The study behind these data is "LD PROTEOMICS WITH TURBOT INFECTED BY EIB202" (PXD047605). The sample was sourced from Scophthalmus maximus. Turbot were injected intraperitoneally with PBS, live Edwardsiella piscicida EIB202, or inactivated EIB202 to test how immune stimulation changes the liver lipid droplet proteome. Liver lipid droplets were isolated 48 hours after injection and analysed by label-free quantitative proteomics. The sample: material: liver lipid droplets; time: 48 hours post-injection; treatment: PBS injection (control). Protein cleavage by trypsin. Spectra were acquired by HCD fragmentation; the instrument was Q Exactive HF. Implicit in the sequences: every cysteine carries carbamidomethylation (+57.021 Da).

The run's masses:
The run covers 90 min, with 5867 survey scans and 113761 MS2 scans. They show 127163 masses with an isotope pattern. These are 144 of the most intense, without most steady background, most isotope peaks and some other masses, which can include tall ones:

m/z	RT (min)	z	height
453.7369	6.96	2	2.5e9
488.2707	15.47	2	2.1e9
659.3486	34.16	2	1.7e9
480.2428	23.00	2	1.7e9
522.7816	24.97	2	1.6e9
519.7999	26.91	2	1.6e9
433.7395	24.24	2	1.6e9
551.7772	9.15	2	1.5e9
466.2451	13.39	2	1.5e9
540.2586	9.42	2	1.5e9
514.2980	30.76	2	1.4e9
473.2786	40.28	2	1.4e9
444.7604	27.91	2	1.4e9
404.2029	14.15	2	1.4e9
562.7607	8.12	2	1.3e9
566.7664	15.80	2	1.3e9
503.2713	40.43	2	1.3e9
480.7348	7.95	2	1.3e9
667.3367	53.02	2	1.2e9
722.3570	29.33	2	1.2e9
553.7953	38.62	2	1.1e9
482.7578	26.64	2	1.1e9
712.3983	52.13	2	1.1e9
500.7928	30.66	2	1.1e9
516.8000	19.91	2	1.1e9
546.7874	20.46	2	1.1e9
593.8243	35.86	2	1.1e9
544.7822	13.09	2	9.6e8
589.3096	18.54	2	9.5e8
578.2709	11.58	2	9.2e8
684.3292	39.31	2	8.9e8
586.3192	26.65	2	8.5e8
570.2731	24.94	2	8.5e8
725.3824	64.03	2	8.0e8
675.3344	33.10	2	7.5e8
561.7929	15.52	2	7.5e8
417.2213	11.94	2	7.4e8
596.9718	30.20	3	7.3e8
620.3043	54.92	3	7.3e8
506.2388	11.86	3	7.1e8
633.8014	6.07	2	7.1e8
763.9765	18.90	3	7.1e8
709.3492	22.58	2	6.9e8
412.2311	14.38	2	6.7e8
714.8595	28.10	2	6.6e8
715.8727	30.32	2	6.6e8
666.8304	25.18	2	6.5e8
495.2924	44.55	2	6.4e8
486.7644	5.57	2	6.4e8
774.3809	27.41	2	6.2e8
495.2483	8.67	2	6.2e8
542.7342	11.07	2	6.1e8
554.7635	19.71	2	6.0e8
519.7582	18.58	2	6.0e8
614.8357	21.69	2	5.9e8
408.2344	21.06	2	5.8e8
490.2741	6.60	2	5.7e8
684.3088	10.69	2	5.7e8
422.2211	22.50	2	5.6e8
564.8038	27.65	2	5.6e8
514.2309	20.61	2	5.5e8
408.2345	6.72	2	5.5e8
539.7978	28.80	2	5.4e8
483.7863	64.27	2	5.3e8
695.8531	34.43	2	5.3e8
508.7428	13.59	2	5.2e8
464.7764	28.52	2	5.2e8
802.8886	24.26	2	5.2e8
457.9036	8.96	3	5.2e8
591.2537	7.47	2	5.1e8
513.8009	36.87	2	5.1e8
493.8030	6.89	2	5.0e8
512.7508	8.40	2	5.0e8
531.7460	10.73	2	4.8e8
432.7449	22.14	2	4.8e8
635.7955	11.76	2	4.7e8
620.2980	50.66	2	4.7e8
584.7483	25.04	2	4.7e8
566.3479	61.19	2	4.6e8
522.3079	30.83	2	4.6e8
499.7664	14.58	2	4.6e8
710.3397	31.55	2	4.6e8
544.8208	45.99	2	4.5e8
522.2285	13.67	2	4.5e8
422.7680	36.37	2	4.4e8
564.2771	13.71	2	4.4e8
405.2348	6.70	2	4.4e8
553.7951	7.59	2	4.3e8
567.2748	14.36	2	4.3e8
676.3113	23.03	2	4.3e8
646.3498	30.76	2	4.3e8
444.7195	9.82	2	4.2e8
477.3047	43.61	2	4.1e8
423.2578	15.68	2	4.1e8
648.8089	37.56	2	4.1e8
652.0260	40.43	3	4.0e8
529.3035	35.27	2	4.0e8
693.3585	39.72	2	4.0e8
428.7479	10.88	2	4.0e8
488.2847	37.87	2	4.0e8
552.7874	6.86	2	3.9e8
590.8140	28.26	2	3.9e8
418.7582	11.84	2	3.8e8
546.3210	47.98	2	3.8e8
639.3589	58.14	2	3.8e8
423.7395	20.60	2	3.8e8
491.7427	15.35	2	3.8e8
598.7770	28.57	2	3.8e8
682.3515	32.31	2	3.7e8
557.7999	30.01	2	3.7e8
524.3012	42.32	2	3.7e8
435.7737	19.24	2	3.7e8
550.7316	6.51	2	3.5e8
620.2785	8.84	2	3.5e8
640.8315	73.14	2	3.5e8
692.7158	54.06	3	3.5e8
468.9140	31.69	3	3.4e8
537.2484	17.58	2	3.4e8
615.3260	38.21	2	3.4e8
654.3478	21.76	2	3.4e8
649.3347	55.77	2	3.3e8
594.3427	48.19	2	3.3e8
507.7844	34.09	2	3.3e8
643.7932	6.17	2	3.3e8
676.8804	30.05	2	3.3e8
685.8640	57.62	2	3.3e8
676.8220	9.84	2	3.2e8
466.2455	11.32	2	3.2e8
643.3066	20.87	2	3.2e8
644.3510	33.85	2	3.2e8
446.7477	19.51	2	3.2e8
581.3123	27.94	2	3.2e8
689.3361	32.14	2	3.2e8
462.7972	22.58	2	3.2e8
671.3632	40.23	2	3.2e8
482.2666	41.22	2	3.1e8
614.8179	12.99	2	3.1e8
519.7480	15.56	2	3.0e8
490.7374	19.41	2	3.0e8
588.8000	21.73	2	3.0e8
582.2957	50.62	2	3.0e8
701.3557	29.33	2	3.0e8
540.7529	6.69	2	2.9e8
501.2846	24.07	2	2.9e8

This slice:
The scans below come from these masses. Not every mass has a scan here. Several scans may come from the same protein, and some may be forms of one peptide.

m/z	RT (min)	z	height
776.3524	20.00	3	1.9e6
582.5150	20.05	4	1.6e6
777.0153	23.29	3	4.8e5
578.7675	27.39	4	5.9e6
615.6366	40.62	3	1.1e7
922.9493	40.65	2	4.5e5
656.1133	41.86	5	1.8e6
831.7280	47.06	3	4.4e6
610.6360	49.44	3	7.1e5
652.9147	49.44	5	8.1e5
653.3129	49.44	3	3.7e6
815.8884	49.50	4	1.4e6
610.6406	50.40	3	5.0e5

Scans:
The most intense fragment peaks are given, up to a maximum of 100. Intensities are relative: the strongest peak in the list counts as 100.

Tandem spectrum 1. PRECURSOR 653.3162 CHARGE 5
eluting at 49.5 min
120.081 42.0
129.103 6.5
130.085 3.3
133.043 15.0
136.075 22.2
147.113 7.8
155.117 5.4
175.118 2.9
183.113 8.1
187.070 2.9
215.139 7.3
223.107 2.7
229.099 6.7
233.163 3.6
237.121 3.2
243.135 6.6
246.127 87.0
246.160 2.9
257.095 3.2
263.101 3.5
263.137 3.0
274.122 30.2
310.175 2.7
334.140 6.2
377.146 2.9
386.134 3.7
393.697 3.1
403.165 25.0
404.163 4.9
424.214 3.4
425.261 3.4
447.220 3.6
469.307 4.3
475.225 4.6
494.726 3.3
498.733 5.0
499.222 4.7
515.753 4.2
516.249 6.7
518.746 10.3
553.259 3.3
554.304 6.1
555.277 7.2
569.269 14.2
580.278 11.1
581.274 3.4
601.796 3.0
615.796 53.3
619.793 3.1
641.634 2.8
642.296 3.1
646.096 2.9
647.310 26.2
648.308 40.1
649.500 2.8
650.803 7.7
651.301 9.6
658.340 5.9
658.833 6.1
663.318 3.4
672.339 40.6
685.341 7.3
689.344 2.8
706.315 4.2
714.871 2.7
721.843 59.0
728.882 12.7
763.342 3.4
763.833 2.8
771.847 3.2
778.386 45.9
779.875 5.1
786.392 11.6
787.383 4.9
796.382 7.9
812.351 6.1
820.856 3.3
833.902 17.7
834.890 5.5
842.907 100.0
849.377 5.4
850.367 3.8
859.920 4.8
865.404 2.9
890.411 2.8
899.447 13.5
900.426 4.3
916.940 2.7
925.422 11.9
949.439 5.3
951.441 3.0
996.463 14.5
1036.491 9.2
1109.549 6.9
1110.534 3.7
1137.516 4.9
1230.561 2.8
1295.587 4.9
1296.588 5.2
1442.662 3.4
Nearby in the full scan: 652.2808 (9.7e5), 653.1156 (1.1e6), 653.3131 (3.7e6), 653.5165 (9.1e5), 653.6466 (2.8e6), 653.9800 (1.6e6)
Call: LEGSHQHIQEALIFDNQYTSYTMEHLR picked at isotope +2, firm
Protein: Actinin alpha 4 (SMAX5B_019938, A0A2U9B3V7)
Peaks accounted for:
ion	m/z
Imm-F	120.081
Imm-Y	136.075
y1	175.118
a2	215.139
b2	243.135
internal FDN	377.146
y6²⁺	393.697
y3	425.261
y7²⁺	475.225
b9²⁺	515.753
y8²⁺	518.746
y4	554.304
y9²⁺	569.269
b10²⁺	580.278
b11²⁺	615.796
y10-NH3²⁺	642.296
prec-NH3⁵⁺	649.500
y10²⁺	650.803
y10²⁺ iso1	651.301
b12²⁺	672.339
y5	685.341
y11-NH3²⁺	706.315
b13²⁺	728.882
y12-NH3²⁺	763.342
y12²⁺	771.847
y6	786.392
y13-NH3²⁺	820.856
b15²⁺	859.920
b16²⁺	916.940
y7	949.439
y8	1036.491
y9	1137.516
y21-NH3²⁺	1296.588

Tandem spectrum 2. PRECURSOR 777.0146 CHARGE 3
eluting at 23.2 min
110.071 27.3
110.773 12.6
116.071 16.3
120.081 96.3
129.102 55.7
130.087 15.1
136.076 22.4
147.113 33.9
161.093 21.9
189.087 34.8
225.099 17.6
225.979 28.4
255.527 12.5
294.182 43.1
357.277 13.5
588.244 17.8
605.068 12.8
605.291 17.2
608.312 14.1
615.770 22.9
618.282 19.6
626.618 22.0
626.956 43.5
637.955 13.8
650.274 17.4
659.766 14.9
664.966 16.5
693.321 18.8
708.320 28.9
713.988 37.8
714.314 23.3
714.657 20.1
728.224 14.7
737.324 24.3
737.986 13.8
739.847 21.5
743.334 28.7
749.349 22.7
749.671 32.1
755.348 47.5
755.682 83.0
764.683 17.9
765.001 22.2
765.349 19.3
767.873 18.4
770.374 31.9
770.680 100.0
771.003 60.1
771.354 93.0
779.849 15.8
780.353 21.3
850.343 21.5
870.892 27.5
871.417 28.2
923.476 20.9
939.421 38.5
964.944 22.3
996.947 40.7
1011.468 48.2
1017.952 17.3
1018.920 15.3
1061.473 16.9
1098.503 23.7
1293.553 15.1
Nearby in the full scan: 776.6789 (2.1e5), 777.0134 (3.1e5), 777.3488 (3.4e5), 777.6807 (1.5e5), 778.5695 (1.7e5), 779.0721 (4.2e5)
Call: TSFN(+0.98)HFDKDHSGALM(+15.99)AEEFK picked at isotope +1, good
Protein: Actinin alpha 4 (SMAX5B_019938, A0A2U9B3V7)
Peaks accounted for:
ion	m/z
Imm-H	110.071
Imm-F	120.081
y1-H2O	129.102
y1-NH3	130.087
y1	147.113
a2	161.093
b2	189.087
internal HS	225.099
y2	294.182
b5	588.244
y5-H2O	605.291
b10²⁺	615.770
y11²⁺	618.282
b11-H2O²⁺	650.274
y17³⁺	664.966
y18³⁺	713.988
b13-H2O²⁺	714.314
y13²⁺	739.847
prec-CH4SO³⁺	755.348
prec-CH4SO³⁺ iso1	755.682
prec-H2O³⁺	770.680
prec-NH3³⁺	771.003
b14²⁺	779.849
b14²⁺ iso1	780.353
b7	850.343
y15²⁺	870.892
y16²⁺	939.421
y17-CH4SO²⁺	964.944
y17²⁺	996.947
y9	1011.468
y18-H2O²⁺	1061.473
y10	1098.503

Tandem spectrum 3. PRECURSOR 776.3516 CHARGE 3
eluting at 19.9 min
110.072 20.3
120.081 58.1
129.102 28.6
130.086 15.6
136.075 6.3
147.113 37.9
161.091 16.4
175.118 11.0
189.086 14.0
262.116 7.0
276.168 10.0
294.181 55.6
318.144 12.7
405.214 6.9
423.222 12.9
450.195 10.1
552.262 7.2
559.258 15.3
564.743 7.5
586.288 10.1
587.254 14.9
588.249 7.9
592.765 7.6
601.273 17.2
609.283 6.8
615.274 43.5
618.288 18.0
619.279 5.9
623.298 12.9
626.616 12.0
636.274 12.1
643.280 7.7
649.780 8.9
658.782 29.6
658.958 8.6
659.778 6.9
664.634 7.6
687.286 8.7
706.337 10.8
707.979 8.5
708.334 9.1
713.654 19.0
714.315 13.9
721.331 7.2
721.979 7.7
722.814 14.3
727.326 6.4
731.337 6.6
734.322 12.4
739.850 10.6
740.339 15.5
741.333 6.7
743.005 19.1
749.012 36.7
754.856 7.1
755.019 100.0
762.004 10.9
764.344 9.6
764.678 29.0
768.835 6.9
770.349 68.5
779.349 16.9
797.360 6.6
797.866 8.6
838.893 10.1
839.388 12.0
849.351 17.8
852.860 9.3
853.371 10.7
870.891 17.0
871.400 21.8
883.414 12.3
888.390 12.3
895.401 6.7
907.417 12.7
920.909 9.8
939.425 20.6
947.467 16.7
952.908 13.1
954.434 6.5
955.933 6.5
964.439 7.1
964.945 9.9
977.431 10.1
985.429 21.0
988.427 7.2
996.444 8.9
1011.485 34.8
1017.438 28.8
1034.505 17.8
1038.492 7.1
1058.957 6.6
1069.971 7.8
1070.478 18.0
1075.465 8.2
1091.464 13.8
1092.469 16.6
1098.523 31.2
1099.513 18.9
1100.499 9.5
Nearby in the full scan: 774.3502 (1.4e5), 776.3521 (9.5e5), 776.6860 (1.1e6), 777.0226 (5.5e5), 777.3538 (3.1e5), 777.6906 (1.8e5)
Call: TSFNHFDKDHSGALM(+15.99)AEEFK, firm
Protein: Actinin alpha 4 (SMAX5B_019938, A0A2U9B3V7)
Peaks accounted for:
ion	m/z
Imm-H	110.072
Imm-F	120.081
y1-H2O	129.102
y1-NH3	130.086
y1	147.113
a2	161.091
b2	189.086
internal FN	262.116
y2-H2O	276.168
y2	294.181
b3-H2O	318.144
y3-H2O	405.214
y3	423.222
b4	450.195
y4	552.262
a5	559.258
y11-CH4SO²⁺	586.288
b5	587.254
y11-H2O²⁺	609.283
b10²⁺	615.274
y11²⁺	618.288
y5	623.298
b11-H2O²⁺	649.780
b11²⁺	658.782
y17³⁺	664.634
b12²⁺	687.286
y6-CH4SO	706.337
y18³⁺	713.654
b13²⁺	722.814
y13-NH3²⁺	731.337
b6	734.322
y13²⁺	739.850
prec-CH4SO³⁺	755.019
y6	770.349
b14²⁺	779.349
y14²⁺	797.360
y14²⁺ iso1	797.866
y15-CH4SO²⁺	838.893
y15-CH4SO²⁺ iso1	839.388
b7	849.351
b15²⁺	852.860
y15²⁺	870.891
y15²⁺ iso1	871.400
y7	883.414
b16²⁺	888.390
y16²⁺	939.425
b17²⁺	952.908
y17-CH4SO²⁺	964.439
y17-CH4SO²⁺ iso1	964.945
b8	977.431
y17²⁺	996.444
y9	1011.485
b18²⁺	1017.438
y10-CH4SO	1034.505
y18²⁺	1069.971
y18²⁺ iso1	1070.478
b9-NH3	1075.465
b9	1092.469
y10	1098.523

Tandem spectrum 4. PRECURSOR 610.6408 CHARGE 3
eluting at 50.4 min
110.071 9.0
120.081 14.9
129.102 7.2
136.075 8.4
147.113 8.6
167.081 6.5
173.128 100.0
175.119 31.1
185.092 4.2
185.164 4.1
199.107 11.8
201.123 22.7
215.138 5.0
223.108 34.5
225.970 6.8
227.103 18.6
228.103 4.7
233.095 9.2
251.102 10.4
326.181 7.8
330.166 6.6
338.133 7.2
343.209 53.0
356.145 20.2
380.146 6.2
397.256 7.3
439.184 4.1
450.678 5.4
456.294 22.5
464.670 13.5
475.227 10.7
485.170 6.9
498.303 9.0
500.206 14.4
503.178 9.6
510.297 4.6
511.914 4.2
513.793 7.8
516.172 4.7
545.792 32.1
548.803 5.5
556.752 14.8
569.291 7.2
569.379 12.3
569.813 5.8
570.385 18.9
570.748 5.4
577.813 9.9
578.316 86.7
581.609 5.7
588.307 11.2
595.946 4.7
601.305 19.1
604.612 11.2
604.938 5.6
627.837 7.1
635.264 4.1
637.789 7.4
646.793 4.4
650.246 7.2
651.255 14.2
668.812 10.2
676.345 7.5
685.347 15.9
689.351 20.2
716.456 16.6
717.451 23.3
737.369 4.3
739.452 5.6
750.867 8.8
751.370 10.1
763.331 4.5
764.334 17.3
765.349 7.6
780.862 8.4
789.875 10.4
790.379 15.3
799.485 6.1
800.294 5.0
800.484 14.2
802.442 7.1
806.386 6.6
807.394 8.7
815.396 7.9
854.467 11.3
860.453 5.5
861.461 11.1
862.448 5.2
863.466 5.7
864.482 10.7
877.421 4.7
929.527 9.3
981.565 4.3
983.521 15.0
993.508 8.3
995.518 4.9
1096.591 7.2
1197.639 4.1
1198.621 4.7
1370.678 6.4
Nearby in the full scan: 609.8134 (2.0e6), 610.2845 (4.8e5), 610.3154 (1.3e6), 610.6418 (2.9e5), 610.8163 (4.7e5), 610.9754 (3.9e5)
Call: SIEMN(+0.98)GTLEDQLTHLK, good
Protein: Actinin alpha 4 (SMAX5B_019938, A0A2U9B3V7)
Peaks accounted for:
ion	m/z
Imm-H	110.071
y1-H2O	129.102
y1	147.113
a2	173.128
b2	201.123
b3	330.166
y3	397.256
y4	498.303
y9²⁺	548.803
y11²⁺	627.837
y12-H2O²⁺	676.345
y12²⁺	685.347
y6	739.452
y13²⁺	750.867
y13²⁺ iso1	751.370
y14-H2O²⁺	806.386
y14²⁺	815.396
y7	854.467
y8	983.521
y9	1096.591
y10	1197.639

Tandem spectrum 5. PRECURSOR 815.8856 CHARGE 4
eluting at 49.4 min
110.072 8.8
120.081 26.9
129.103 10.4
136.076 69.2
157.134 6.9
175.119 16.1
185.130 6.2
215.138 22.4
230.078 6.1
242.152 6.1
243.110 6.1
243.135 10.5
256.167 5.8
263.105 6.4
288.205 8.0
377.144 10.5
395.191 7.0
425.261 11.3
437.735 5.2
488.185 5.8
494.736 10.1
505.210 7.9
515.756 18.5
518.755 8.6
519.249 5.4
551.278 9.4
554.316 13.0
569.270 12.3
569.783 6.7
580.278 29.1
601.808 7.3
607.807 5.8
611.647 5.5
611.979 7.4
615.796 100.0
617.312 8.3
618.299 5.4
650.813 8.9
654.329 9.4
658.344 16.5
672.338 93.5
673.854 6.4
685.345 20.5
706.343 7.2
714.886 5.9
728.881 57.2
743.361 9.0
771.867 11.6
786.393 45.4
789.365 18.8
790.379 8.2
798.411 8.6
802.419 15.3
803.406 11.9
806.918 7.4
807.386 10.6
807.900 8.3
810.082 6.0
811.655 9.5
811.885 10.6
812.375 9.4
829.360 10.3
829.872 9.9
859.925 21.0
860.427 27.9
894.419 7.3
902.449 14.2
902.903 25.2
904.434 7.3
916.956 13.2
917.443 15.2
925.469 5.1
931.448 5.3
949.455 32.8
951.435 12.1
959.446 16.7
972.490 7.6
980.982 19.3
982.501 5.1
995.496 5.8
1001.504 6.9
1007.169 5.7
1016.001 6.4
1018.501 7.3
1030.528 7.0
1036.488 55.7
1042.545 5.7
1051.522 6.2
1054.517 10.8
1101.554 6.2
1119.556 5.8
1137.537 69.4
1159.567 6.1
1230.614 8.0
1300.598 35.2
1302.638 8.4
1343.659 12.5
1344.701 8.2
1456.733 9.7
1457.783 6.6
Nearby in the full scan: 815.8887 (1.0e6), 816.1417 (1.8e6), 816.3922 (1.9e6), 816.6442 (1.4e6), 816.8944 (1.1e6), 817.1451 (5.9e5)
Call: LEGSHQHIQEALIFDNQYTSYTMEHLR, good
Protein: Actinin alpha 4 (SMAX5B_019938, A0A2U9B3V7)
Peaks accounted for:
ion	m/z
Imm-H	110.072
Imm-F	120.081
Imm-Y	136.076
internal AL-CO	157.134
y1	175.119
internal AL	185.130
a2	215.138
internal DN	230.078
internal IQ	242.152
internal NQ	243.110
b2	243.135
internal FD	263.105
y2	288.205
internal FDN	377.144
b7²⁺	395.191
y3	425.261
b9²⁺	515.756
y8²⁺	518.755
y9²⁺	569.270
b10²⁺	580.278
b16³⁺	611.647
b16³⁺ iso1	611.979
b11²⁺	615.796
y10²⁺	650.813
b17³⁺	654.329
b12²⁺	672.338
y5	685.345
b13²⁺	728.881
y12²⁺	771.867
y6	786.393
b7	789.365
b14²⁺	802.419
y13²⁺	829.360
b15²⁺	859.925
b15²⁺ iso1	860.427
b8	902.449
y14²⁺	902.903
b16²⁺	916.956
y7-H2O	931.448
y7	949.455
y15²⁺	959.446
b17²⁺	980.982
y16²⁺	1016.001
y8	1036.488
y17²⁺	1051.522
y9	1137.537
b10	1159.567
y10	1300.598
b12	1343.659
b13	1456.733

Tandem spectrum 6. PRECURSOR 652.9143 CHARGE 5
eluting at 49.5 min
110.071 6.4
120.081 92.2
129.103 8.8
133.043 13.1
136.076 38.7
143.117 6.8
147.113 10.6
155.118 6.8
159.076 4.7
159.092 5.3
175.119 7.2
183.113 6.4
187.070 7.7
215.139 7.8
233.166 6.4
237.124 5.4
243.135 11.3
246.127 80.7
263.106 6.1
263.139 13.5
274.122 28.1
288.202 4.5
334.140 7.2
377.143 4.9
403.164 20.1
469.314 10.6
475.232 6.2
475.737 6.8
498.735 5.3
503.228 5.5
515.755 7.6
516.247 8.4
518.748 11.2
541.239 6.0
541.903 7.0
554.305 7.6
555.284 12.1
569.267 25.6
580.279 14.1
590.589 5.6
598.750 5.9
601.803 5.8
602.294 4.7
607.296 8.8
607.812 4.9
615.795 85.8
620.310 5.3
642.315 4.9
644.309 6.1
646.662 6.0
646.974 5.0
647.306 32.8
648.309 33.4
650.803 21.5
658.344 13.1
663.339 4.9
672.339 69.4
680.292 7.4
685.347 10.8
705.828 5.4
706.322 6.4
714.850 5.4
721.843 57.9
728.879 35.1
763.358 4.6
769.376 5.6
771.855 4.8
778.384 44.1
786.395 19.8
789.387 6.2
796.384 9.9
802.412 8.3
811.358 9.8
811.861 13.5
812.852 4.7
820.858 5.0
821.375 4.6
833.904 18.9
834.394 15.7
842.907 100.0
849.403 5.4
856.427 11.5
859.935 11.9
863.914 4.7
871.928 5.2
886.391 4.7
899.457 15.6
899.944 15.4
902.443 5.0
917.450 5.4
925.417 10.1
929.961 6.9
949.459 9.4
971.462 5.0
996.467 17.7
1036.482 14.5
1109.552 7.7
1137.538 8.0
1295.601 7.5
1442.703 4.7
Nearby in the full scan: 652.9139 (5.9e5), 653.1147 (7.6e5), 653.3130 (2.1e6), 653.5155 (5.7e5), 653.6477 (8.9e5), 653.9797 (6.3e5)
Same neutral mass as scan 5, in a different charge state and at about the same time. Recurring here: that scan's y6, y7, y8, y8²⁺, y9, y9²⁺, y10²⁺ and y12²⁺.
Call: LEGSHQHIQEALIFDNQYTSYTMEHLR, firm
Protein: Actinin alpha 4 (SMAX5B_019938, A0A2U9B3V7)
Peaks accounted for:
ion	m/z
Imm-H	110.071
Imm-F	120.081
Imm-Y	136.076
internal EG-CO	159.076
y1	175.119
internal EG	187.070
a2	215.139
b2	243.135
y2	288.202
internal FDN	377.143
y7²⁺	475.232
y7²⁺ iso1	475.737
b9²⁺	515.755
y8²⁺	518.748
y4	554.305
y9²⁺	569.267
b10²⁺	580.279
b11²⁺	615.795
y10²⁺	650.803
b12-H2O²⁺	663.339
b12²⁺	672.339
y5	685.347
y11-H2O²⁺	705.828
y11-NH3²⁺	706.322
b13²⁺	728.879
y6-NH3	769.376
y12²⁺	771.855
y6	786.395
b14²⁺	802.412
y13-NH3²⁺	820.858
b15²⁺	859.935
b8	902.443
y7	949.459
y8	1036.482
y9	1137.538
Likely also present: CLELFGELAEDKENYK, 3+, precursor 653.31. Ions: y1 147.113, b2 274.122, b3 403.164, b4 516.247, y6 796.384, y8 996.467, y9 1109.552

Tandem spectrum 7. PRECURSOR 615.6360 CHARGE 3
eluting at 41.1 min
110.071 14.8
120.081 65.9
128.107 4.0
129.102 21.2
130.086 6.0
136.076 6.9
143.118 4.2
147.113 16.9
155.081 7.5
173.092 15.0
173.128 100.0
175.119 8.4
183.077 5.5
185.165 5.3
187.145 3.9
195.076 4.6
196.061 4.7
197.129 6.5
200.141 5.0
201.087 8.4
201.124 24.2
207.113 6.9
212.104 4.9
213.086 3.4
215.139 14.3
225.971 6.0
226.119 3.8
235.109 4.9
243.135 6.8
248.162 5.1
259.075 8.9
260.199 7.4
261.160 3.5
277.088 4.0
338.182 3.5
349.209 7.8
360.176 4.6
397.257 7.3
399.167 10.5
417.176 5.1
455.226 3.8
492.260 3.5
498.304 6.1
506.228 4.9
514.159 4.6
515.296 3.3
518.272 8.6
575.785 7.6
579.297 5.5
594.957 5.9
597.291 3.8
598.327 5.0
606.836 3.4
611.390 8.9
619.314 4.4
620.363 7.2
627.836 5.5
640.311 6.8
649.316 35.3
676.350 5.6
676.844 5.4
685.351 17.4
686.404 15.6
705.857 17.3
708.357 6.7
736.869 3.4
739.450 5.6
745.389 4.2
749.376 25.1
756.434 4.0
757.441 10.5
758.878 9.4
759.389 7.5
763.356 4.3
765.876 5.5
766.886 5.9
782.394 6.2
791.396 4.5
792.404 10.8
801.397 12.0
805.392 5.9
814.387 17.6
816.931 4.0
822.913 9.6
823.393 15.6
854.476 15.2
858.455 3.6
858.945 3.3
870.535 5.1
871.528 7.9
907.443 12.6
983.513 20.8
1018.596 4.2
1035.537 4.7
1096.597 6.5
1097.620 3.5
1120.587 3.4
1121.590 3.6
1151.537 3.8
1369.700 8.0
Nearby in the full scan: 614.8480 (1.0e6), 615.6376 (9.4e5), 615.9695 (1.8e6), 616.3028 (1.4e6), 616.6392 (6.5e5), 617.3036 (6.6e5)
Against scan 4, this peptide measures about 14.99 Da heavier. The peaks in common include that scan's y1, y3, y4, y6, y7, y8, y9 and y11²⁺.
Call: SIEM(+15.99)NGTLEDQLTHLK, good
Protein: Actinin alpha 4 (SMAX5B_019938, A0A2U9B3V7)
Peaks accounted for:
ion	m/z
Imm-H	110.071
y1-H2O	129.102
y1-NH3	130.086
y1	147.113
a2	173.128
b2	201.124
y2	260.199
y3	397.257
y8²⁺	492.260
y4	498.304
y5	611.390
y11-NH3²⁺	619.314
y11²⁺	627.836
y12-NH3²⁺	676.350
y6	739.450
y13-H2O²⁺	749.376
y14-NH3²⁺	814.387
y14²⁺	822.913
y7	854.476
y8	983.513
y9	1096.597
Likely also present: EAFSLFDKDGDGTITTK, 3+, precursor 615.64. Ions: b2 201.087, y2 248.162, y3 349.209, y6 620.363, y9 907.443, y10 1035.537

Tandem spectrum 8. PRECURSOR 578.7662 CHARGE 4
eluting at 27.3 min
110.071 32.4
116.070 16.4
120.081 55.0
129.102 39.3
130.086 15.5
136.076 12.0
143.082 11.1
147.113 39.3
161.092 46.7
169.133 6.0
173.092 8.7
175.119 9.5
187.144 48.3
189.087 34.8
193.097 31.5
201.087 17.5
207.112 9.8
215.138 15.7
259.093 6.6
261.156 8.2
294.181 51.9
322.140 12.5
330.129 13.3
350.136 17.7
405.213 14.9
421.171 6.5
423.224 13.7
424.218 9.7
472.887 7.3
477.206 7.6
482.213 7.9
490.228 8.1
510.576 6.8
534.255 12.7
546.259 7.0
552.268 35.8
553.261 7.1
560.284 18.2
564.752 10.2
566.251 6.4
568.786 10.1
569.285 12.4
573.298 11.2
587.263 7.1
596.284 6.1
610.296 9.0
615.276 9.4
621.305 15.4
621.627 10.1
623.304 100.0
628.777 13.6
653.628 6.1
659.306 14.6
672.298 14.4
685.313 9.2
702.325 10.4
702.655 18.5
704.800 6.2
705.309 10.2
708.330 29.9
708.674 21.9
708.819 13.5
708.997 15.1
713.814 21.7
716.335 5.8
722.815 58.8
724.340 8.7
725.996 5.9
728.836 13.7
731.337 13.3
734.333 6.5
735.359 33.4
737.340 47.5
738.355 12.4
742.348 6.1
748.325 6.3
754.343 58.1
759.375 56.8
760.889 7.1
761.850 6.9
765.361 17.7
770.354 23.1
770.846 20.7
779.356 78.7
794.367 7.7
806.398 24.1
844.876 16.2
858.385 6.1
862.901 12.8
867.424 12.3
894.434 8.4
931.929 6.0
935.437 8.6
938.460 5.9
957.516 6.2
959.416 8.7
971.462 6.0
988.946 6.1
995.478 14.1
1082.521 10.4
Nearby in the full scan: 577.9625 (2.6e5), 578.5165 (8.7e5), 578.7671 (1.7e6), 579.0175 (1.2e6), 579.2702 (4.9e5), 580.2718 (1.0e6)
Call: TSFNHFDKDHSGALMAEEFK picked at isotope +1, firm
Protein: Actinin alpha 4 (SMAX5B_019938, A0A2U9B3V7)
Peaks accounted for:
ion	m/z
Imm-H	110.071
Imm-F	120.081
y1-H2O	129.102
y1-NH3	130.086
y1	147.113
a2	161.092
internal AE-CO	173.092
b2	189.087
internal AE	201.087
internal EE	259.093
y2	294.181
internal AEE	330.129
y3-H2O	405.213
y3	423.224
b13³⁺	482.213
y4-H2O	534.255
y4	552.268
b5	587.263
y11²⁺	610.296
b10²⁺	615.276
y5	623.304
y17³⁺	659.306
y18³⁺	708.330
b13-H2O²⁺	713.814
b13²⁺	722.815
b6	734.333
y19³⁺	737.340
y6	754.343
b14-H2O²⁺	770.354
b14-NH3²⁺	770.846
b14²⁺	779.356
b15²⁺	844.876
y15²⁺	862.901
y7	867.424
y8	938.460
y9	995.478
y10	1082.521

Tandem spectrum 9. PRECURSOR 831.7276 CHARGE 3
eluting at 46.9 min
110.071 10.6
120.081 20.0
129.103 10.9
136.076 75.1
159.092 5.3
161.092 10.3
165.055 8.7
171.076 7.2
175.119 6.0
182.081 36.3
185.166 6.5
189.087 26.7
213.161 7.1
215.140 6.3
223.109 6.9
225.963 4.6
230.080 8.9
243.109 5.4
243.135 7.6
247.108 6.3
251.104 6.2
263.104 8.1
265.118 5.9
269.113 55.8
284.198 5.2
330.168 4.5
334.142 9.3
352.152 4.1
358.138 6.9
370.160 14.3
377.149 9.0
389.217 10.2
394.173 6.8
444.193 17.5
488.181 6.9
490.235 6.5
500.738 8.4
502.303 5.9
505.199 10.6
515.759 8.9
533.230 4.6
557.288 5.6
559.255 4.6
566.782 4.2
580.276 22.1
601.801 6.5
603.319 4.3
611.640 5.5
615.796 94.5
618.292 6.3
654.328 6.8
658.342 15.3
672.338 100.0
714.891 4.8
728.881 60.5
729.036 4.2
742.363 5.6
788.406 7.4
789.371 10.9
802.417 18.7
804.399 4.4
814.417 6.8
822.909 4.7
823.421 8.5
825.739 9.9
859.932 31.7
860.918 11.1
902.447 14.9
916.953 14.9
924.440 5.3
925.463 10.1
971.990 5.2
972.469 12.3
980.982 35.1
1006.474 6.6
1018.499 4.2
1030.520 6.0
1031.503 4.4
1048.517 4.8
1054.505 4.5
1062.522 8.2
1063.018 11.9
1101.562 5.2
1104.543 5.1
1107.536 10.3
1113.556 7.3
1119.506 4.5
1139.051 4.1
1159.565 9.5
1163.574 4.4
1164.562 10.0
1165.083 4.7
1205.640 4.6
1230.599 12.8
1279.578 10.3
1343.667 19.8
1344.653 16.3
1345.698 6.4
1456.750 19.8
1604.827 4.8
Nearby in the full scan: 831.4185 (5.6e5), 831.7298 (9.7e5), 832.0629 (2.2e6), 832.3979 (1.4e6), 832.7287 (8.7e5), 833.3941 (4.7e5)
Against scan 5, this peptide measures about 767.35 Da lighter. Recurring here: scan 5's b12, b12²⁺, b13, b13²⁺, b14²⁺, b15²⁺, b16²⁺ and b17²⁺.
Call: LEGSHQHIQEALIFDNQYTSY, firm
Protein: Actinin alpha 4 (SMAX5B_019938, A0A2U9B3V7)
Peaks accounted for:
ion	m/z
Imm-H	110.071
Imm-F	120.081
Imm-Y	136.076
internal TS-CO	161.092
internal TS-H2O	171.076
y1	182.081
internal TS	189.087
a2	215.140
internal DN	230.080
internal NQ	243.109
b2	243.135
internal YT-H2O	247.108
y2-H2O	251.104
internal FD	263.104
internal YT	265.118
y2	269.113
y3-H2O	352.152
internal DNQ	358.138
y3	370.160
internal FDN	377.149
b9²⁺	515.759
y4	533.230
b10²⁺	580.276
b11²⁺	615.796
b12²⁺	672.338
b13²⁺	728.881
b7	789.371
b14²⁺	802.417
prec-H2O³⁺	825.739
b15²⁺	859.932
b8	902.447
b16²⁺	916.953
b17-H2O²⁺	971.990
b17-NH3²⁺	972.469
b17²⁺	980.982
b9	1030.520
b18²⁺	1062.522
b18²⁺ iso1	1063.018
b19-NH3²⁺	1104.543
b10	1159.565
b11	1230.599
b12	1343.667
b13	1456.750

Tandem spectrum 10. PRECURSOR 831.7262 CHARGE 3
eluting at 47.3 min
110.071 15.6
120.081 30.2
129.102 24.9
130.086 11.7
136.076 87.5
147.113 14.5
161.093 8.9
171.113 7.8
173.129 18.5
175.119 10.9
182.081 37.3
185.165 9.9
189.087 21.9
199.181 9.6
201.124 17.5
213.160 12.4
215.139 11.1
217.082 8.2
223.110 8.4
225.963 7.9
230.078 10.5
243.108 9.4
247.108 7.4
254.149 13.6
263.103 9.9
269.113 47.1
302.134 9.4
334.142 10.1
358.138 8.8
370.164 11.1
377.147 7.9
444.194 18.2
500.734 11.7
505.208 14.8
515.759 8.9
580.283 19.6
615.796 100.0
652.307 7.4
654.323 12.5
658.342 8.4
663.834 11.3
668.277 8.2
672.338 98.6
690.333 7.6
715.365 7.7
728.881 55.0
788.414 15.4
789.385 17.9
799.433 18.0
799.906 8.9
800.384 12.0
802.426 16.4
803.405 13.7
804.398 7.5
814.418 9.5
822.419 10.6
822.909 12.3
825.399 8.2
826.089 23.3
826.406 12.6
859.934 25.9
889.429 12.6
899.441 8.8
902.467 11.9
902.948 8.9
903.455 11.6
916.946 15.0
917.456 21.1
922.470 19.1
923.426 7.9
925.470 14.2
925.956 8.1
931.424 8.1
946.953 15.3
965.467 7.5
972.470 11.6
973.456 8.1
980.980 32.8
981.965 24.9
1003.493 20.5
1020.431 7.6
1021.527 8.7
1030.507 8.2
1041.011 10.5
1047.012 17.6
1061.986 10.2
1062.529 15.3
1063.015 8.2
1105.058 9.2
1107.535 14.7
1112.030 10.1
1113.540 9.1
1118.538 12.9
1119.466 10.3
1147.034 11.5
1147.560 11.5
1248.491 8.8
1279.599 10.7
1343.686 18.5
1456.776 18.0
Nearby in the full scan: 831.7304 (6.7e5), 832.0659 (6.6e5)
Same precursor as scan 9 and at about the same time. Recurring here: that scan's b14²⁺, b15²⁺, b16²⁺, b17²⁺, b18²⁺, y1, y2 and y3.
Call: LEGSHQHIQEALIFDNQYTSY, firm
Protein: Actinin alpha 4 (SMAX5B_019938, A0A2U9B3V7)
Peaks accounted for:
ion	m/z
Imm-H	110.071
Imm-F	120.081
Imm-Y	136.076
internal TS-CO	161.093
y1	182.081
internal TS	189.087
a2	215.139
internal DN	230.078
internal NQ	243.108
internal FD	263.103
y2	269.113
internal DNQ	358.138
y3	370.164
internal FDN	377.147
internal FDNQ	505.208
b9²⁺	515.759
b10²⁺	580.283
b11²⁺	615.796
b6	652.307
b12-NH3²⁺	663.834
b12²⁺	672.338
b13²⁺	728.881
b14²⁺	802.426
b15²⁺	859.934
b16²⁺	916.946
b17-NH3²⁺	972.470
b17²⁺	980.980
b9	1030.507
b18²⁺	1062.529
b20-H2O²⁺	1147.560
b12	1343.686
b13	1456.776

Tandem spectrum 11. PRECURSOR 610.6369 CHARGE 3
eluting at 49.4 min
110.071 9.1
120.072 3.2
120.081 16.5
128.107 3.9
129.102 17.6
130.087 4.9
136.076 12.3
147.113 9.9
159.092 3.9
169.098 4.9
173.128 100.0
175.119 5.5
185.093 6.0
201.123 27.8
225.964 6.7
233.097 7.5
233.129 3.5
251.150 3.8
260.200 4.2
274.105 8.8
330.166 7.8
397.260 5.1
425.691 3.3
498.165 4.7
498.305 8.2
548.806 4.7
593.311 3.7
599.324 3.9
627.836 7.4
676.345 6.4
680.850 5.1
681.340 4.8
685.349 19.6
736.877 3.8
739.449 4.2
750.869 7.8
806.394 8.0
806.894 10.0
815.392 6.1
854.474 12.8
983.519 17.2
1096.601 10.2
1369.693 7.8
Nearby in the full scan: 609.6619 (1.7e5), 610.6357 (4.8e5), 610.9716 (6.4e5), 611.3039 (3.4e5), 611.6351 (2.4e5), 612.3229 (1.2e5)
The same precursor as scan 4. The peaks in common include that scan's y7, y8, y9, y9²⁺, y11²⁺, y12²⁺, y13²⁺ and y14²⁺.
Call: SIEMN(+0.98)GTLEDQLTHLK, firm
Protein: Actinin alpha 4 (SMAX5B_019938, A0A2U9B3V7)
Peaks accounted for:
ion	m/z
Imm-H	110.071
y1-H2O	129.102
y1-NH3	130.087
y1	147.113
a2	173.128
b2	201.123
internal HL	251.150
y2	260.200
internal N(+0.98)GT	274.105
b3	330.166
y3	397.260
y4	498.305
y9²⁺	548.806
y10²⁺	599.324
y11²⁺	627.836
y12-H2O²⁺	676.345
y12²⁺	685.349
y6	739.449
y13²⁺	750.869
y14-H2O²⁺	806.394
y14-NH3²⁺	806.894
y14²⁺	815.392
y7	854.474
y8	983.519
y9	1096.601
y12	1369.693

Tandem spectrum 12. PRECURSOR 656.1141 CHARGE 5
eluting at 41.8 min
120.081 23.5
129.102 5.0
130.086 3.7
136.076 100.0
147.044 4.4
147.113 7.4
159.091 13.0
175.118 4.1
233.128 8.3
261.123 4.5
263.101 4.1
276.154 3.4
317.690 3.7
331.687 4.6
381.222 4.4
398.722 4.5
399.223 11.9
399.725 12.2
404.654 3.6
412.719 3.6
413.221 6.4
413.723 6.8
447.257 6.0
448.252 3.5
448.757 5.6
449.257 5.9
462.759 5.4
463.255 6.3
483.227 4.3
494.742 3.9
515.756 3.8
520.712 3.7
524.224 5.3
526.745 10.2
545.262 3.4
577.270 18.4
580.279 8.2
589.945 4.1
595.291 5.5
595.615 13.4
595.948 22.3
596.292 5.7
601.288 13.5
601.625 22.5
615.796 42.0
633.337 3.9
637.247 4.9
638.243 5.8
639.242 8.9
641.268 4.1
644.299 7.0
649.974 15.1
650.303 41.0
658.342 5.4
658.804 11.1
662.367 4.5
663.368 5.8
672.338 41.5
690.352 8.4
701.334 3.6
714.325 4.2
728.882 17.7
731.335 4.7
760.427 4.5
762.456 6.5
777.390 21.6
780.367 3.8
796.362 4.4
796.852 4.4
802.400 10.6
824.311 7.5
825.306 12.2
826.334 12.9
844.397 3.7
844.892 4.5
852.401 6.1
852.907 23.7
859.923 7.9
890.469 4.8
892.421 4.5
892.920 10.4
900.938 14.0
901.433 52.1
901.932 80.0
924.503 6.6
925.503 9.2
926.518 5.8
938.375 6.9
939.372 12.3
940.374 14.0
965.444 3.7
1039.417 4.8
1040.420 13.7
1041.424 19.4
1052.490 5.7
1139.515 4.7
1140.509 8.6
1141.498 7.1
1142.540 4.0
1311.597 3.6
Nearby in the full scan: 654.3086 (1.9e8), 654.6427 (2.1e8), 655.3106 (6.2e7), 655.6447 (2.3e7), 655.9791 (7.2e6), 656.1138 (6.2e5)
Relative to scan 6, this peptide measures about 16.00 Da heavier. Shared peaks include scan 6's b9²⁺, b10²⁺, b11²⁺, b12²⁺, b13²⁺, b15²⁺ and y1. Shifted by that mass, divided by the ion's charge: that scan's y5 to 701.334, y6 to 802.400, y7 to 965.444, y7²⁺ to 483.227, y8 to 1052.490.
Call: LEGSHQHIQEALIFDNQYTSYTM(+15.99)EHLR, firm
Protein: Actinin alpha 4 (SMAX5B_019938, A0A2U9B3V7)
Peaks accounted for:
ion	m/z
Imm-F	120.081
Imm-Y	136.076
y1	175.118
y7²⁺	483.227
y8-CH4SO²⁺	494.742
b9²⁺	515.756
y8²⁺	526.745
y9²⁺	577.270
b10²⁺	580.279
b11²⁺	615.796
y10²⁺	658.804
b12²⁺	672.338
y5	701.334
y11-NH3²⁺	714.325
b13²⁺	728.882
y6	802.400
b15²⁺	859.923
y7	965.444
y8	1052.490
b10-NH3	1142.540

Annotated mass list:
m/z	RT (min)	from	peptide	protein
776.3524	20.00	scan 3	TSFNHFDKDHSGALM(+15.99)AEEFK	Actinin alpha 4 (A0A2U9B3V7)
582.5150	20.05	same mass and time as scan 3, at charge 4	TSFNHFDKDHSGALM(+15.99)AEEFK	Actinin alpha 4 (A0A2U9B3V7)
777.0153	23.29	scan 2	TSFN(+0.98)HFDKDHSGALM(+15.99)AEEFK picked at isotope +1	Actinin alpha 4 (A0A2U9B3V7)
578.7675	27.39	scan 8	TSFNHFDKDHSGALMAEEFK picked at isotope +1	Actinin alpha 4 (A0A2U9B3V7)
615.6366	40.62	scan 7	SIEM(+15.99)NGTLEDQLTHLK	Actinin alpha 4 (A0A2U9B3V7)
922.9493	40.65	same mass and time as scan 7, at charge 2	SIEM(+15.99)NGTLEDQLTHLK	Actinin alpha 4 (A0A2U9B3V7)
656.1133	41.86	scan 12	LEGSHQHIQEALIFDNQYTSYTM(+15.99)EHLR	Actinin alpha 4 (A0A2U9B3V7)
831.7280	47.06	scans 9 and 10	LEGSHQHIQEALIFDNQYTSY	Actinin alpha 4 (A0A2U9B3V7)
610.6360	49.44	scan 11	SIEMN(+0.98)GTLEDQLTHLK	Actinin alpha 4 (A0A2U9B3V7)
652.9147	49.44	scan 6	LEGSHQHIQEALIFDNQYTSYTMEHLR	Actinin alpha 4 (A0A2U9B3V7)
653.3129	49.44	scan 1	LEGSHQHIQEALIFDNQYTSYTMEHLR picked at isotope +2	Actinin alpha 4 (A0A2U9B3V7)
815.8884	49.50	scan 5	LEGSHQHIQEALIFDNQYTSYTMEHLR	Actinin alpha 4 (A0A2U9B3V7)
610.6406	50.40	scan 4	SIEMN(+0.98)GTLEDQLTHLK	Actinin alpha 4 (A0A2U9B3V7)

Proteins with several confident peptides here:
- Scans 1, 2, 3, 4, 5, 6, 7, 8, 9, 10, 11 and 12: 4 peptides of Actinin alpha 4 (SMAX5B_019938, A0A2U9B3V7). These scans cover residues 664-679, 695-721 and 760-779 of its 899 residues.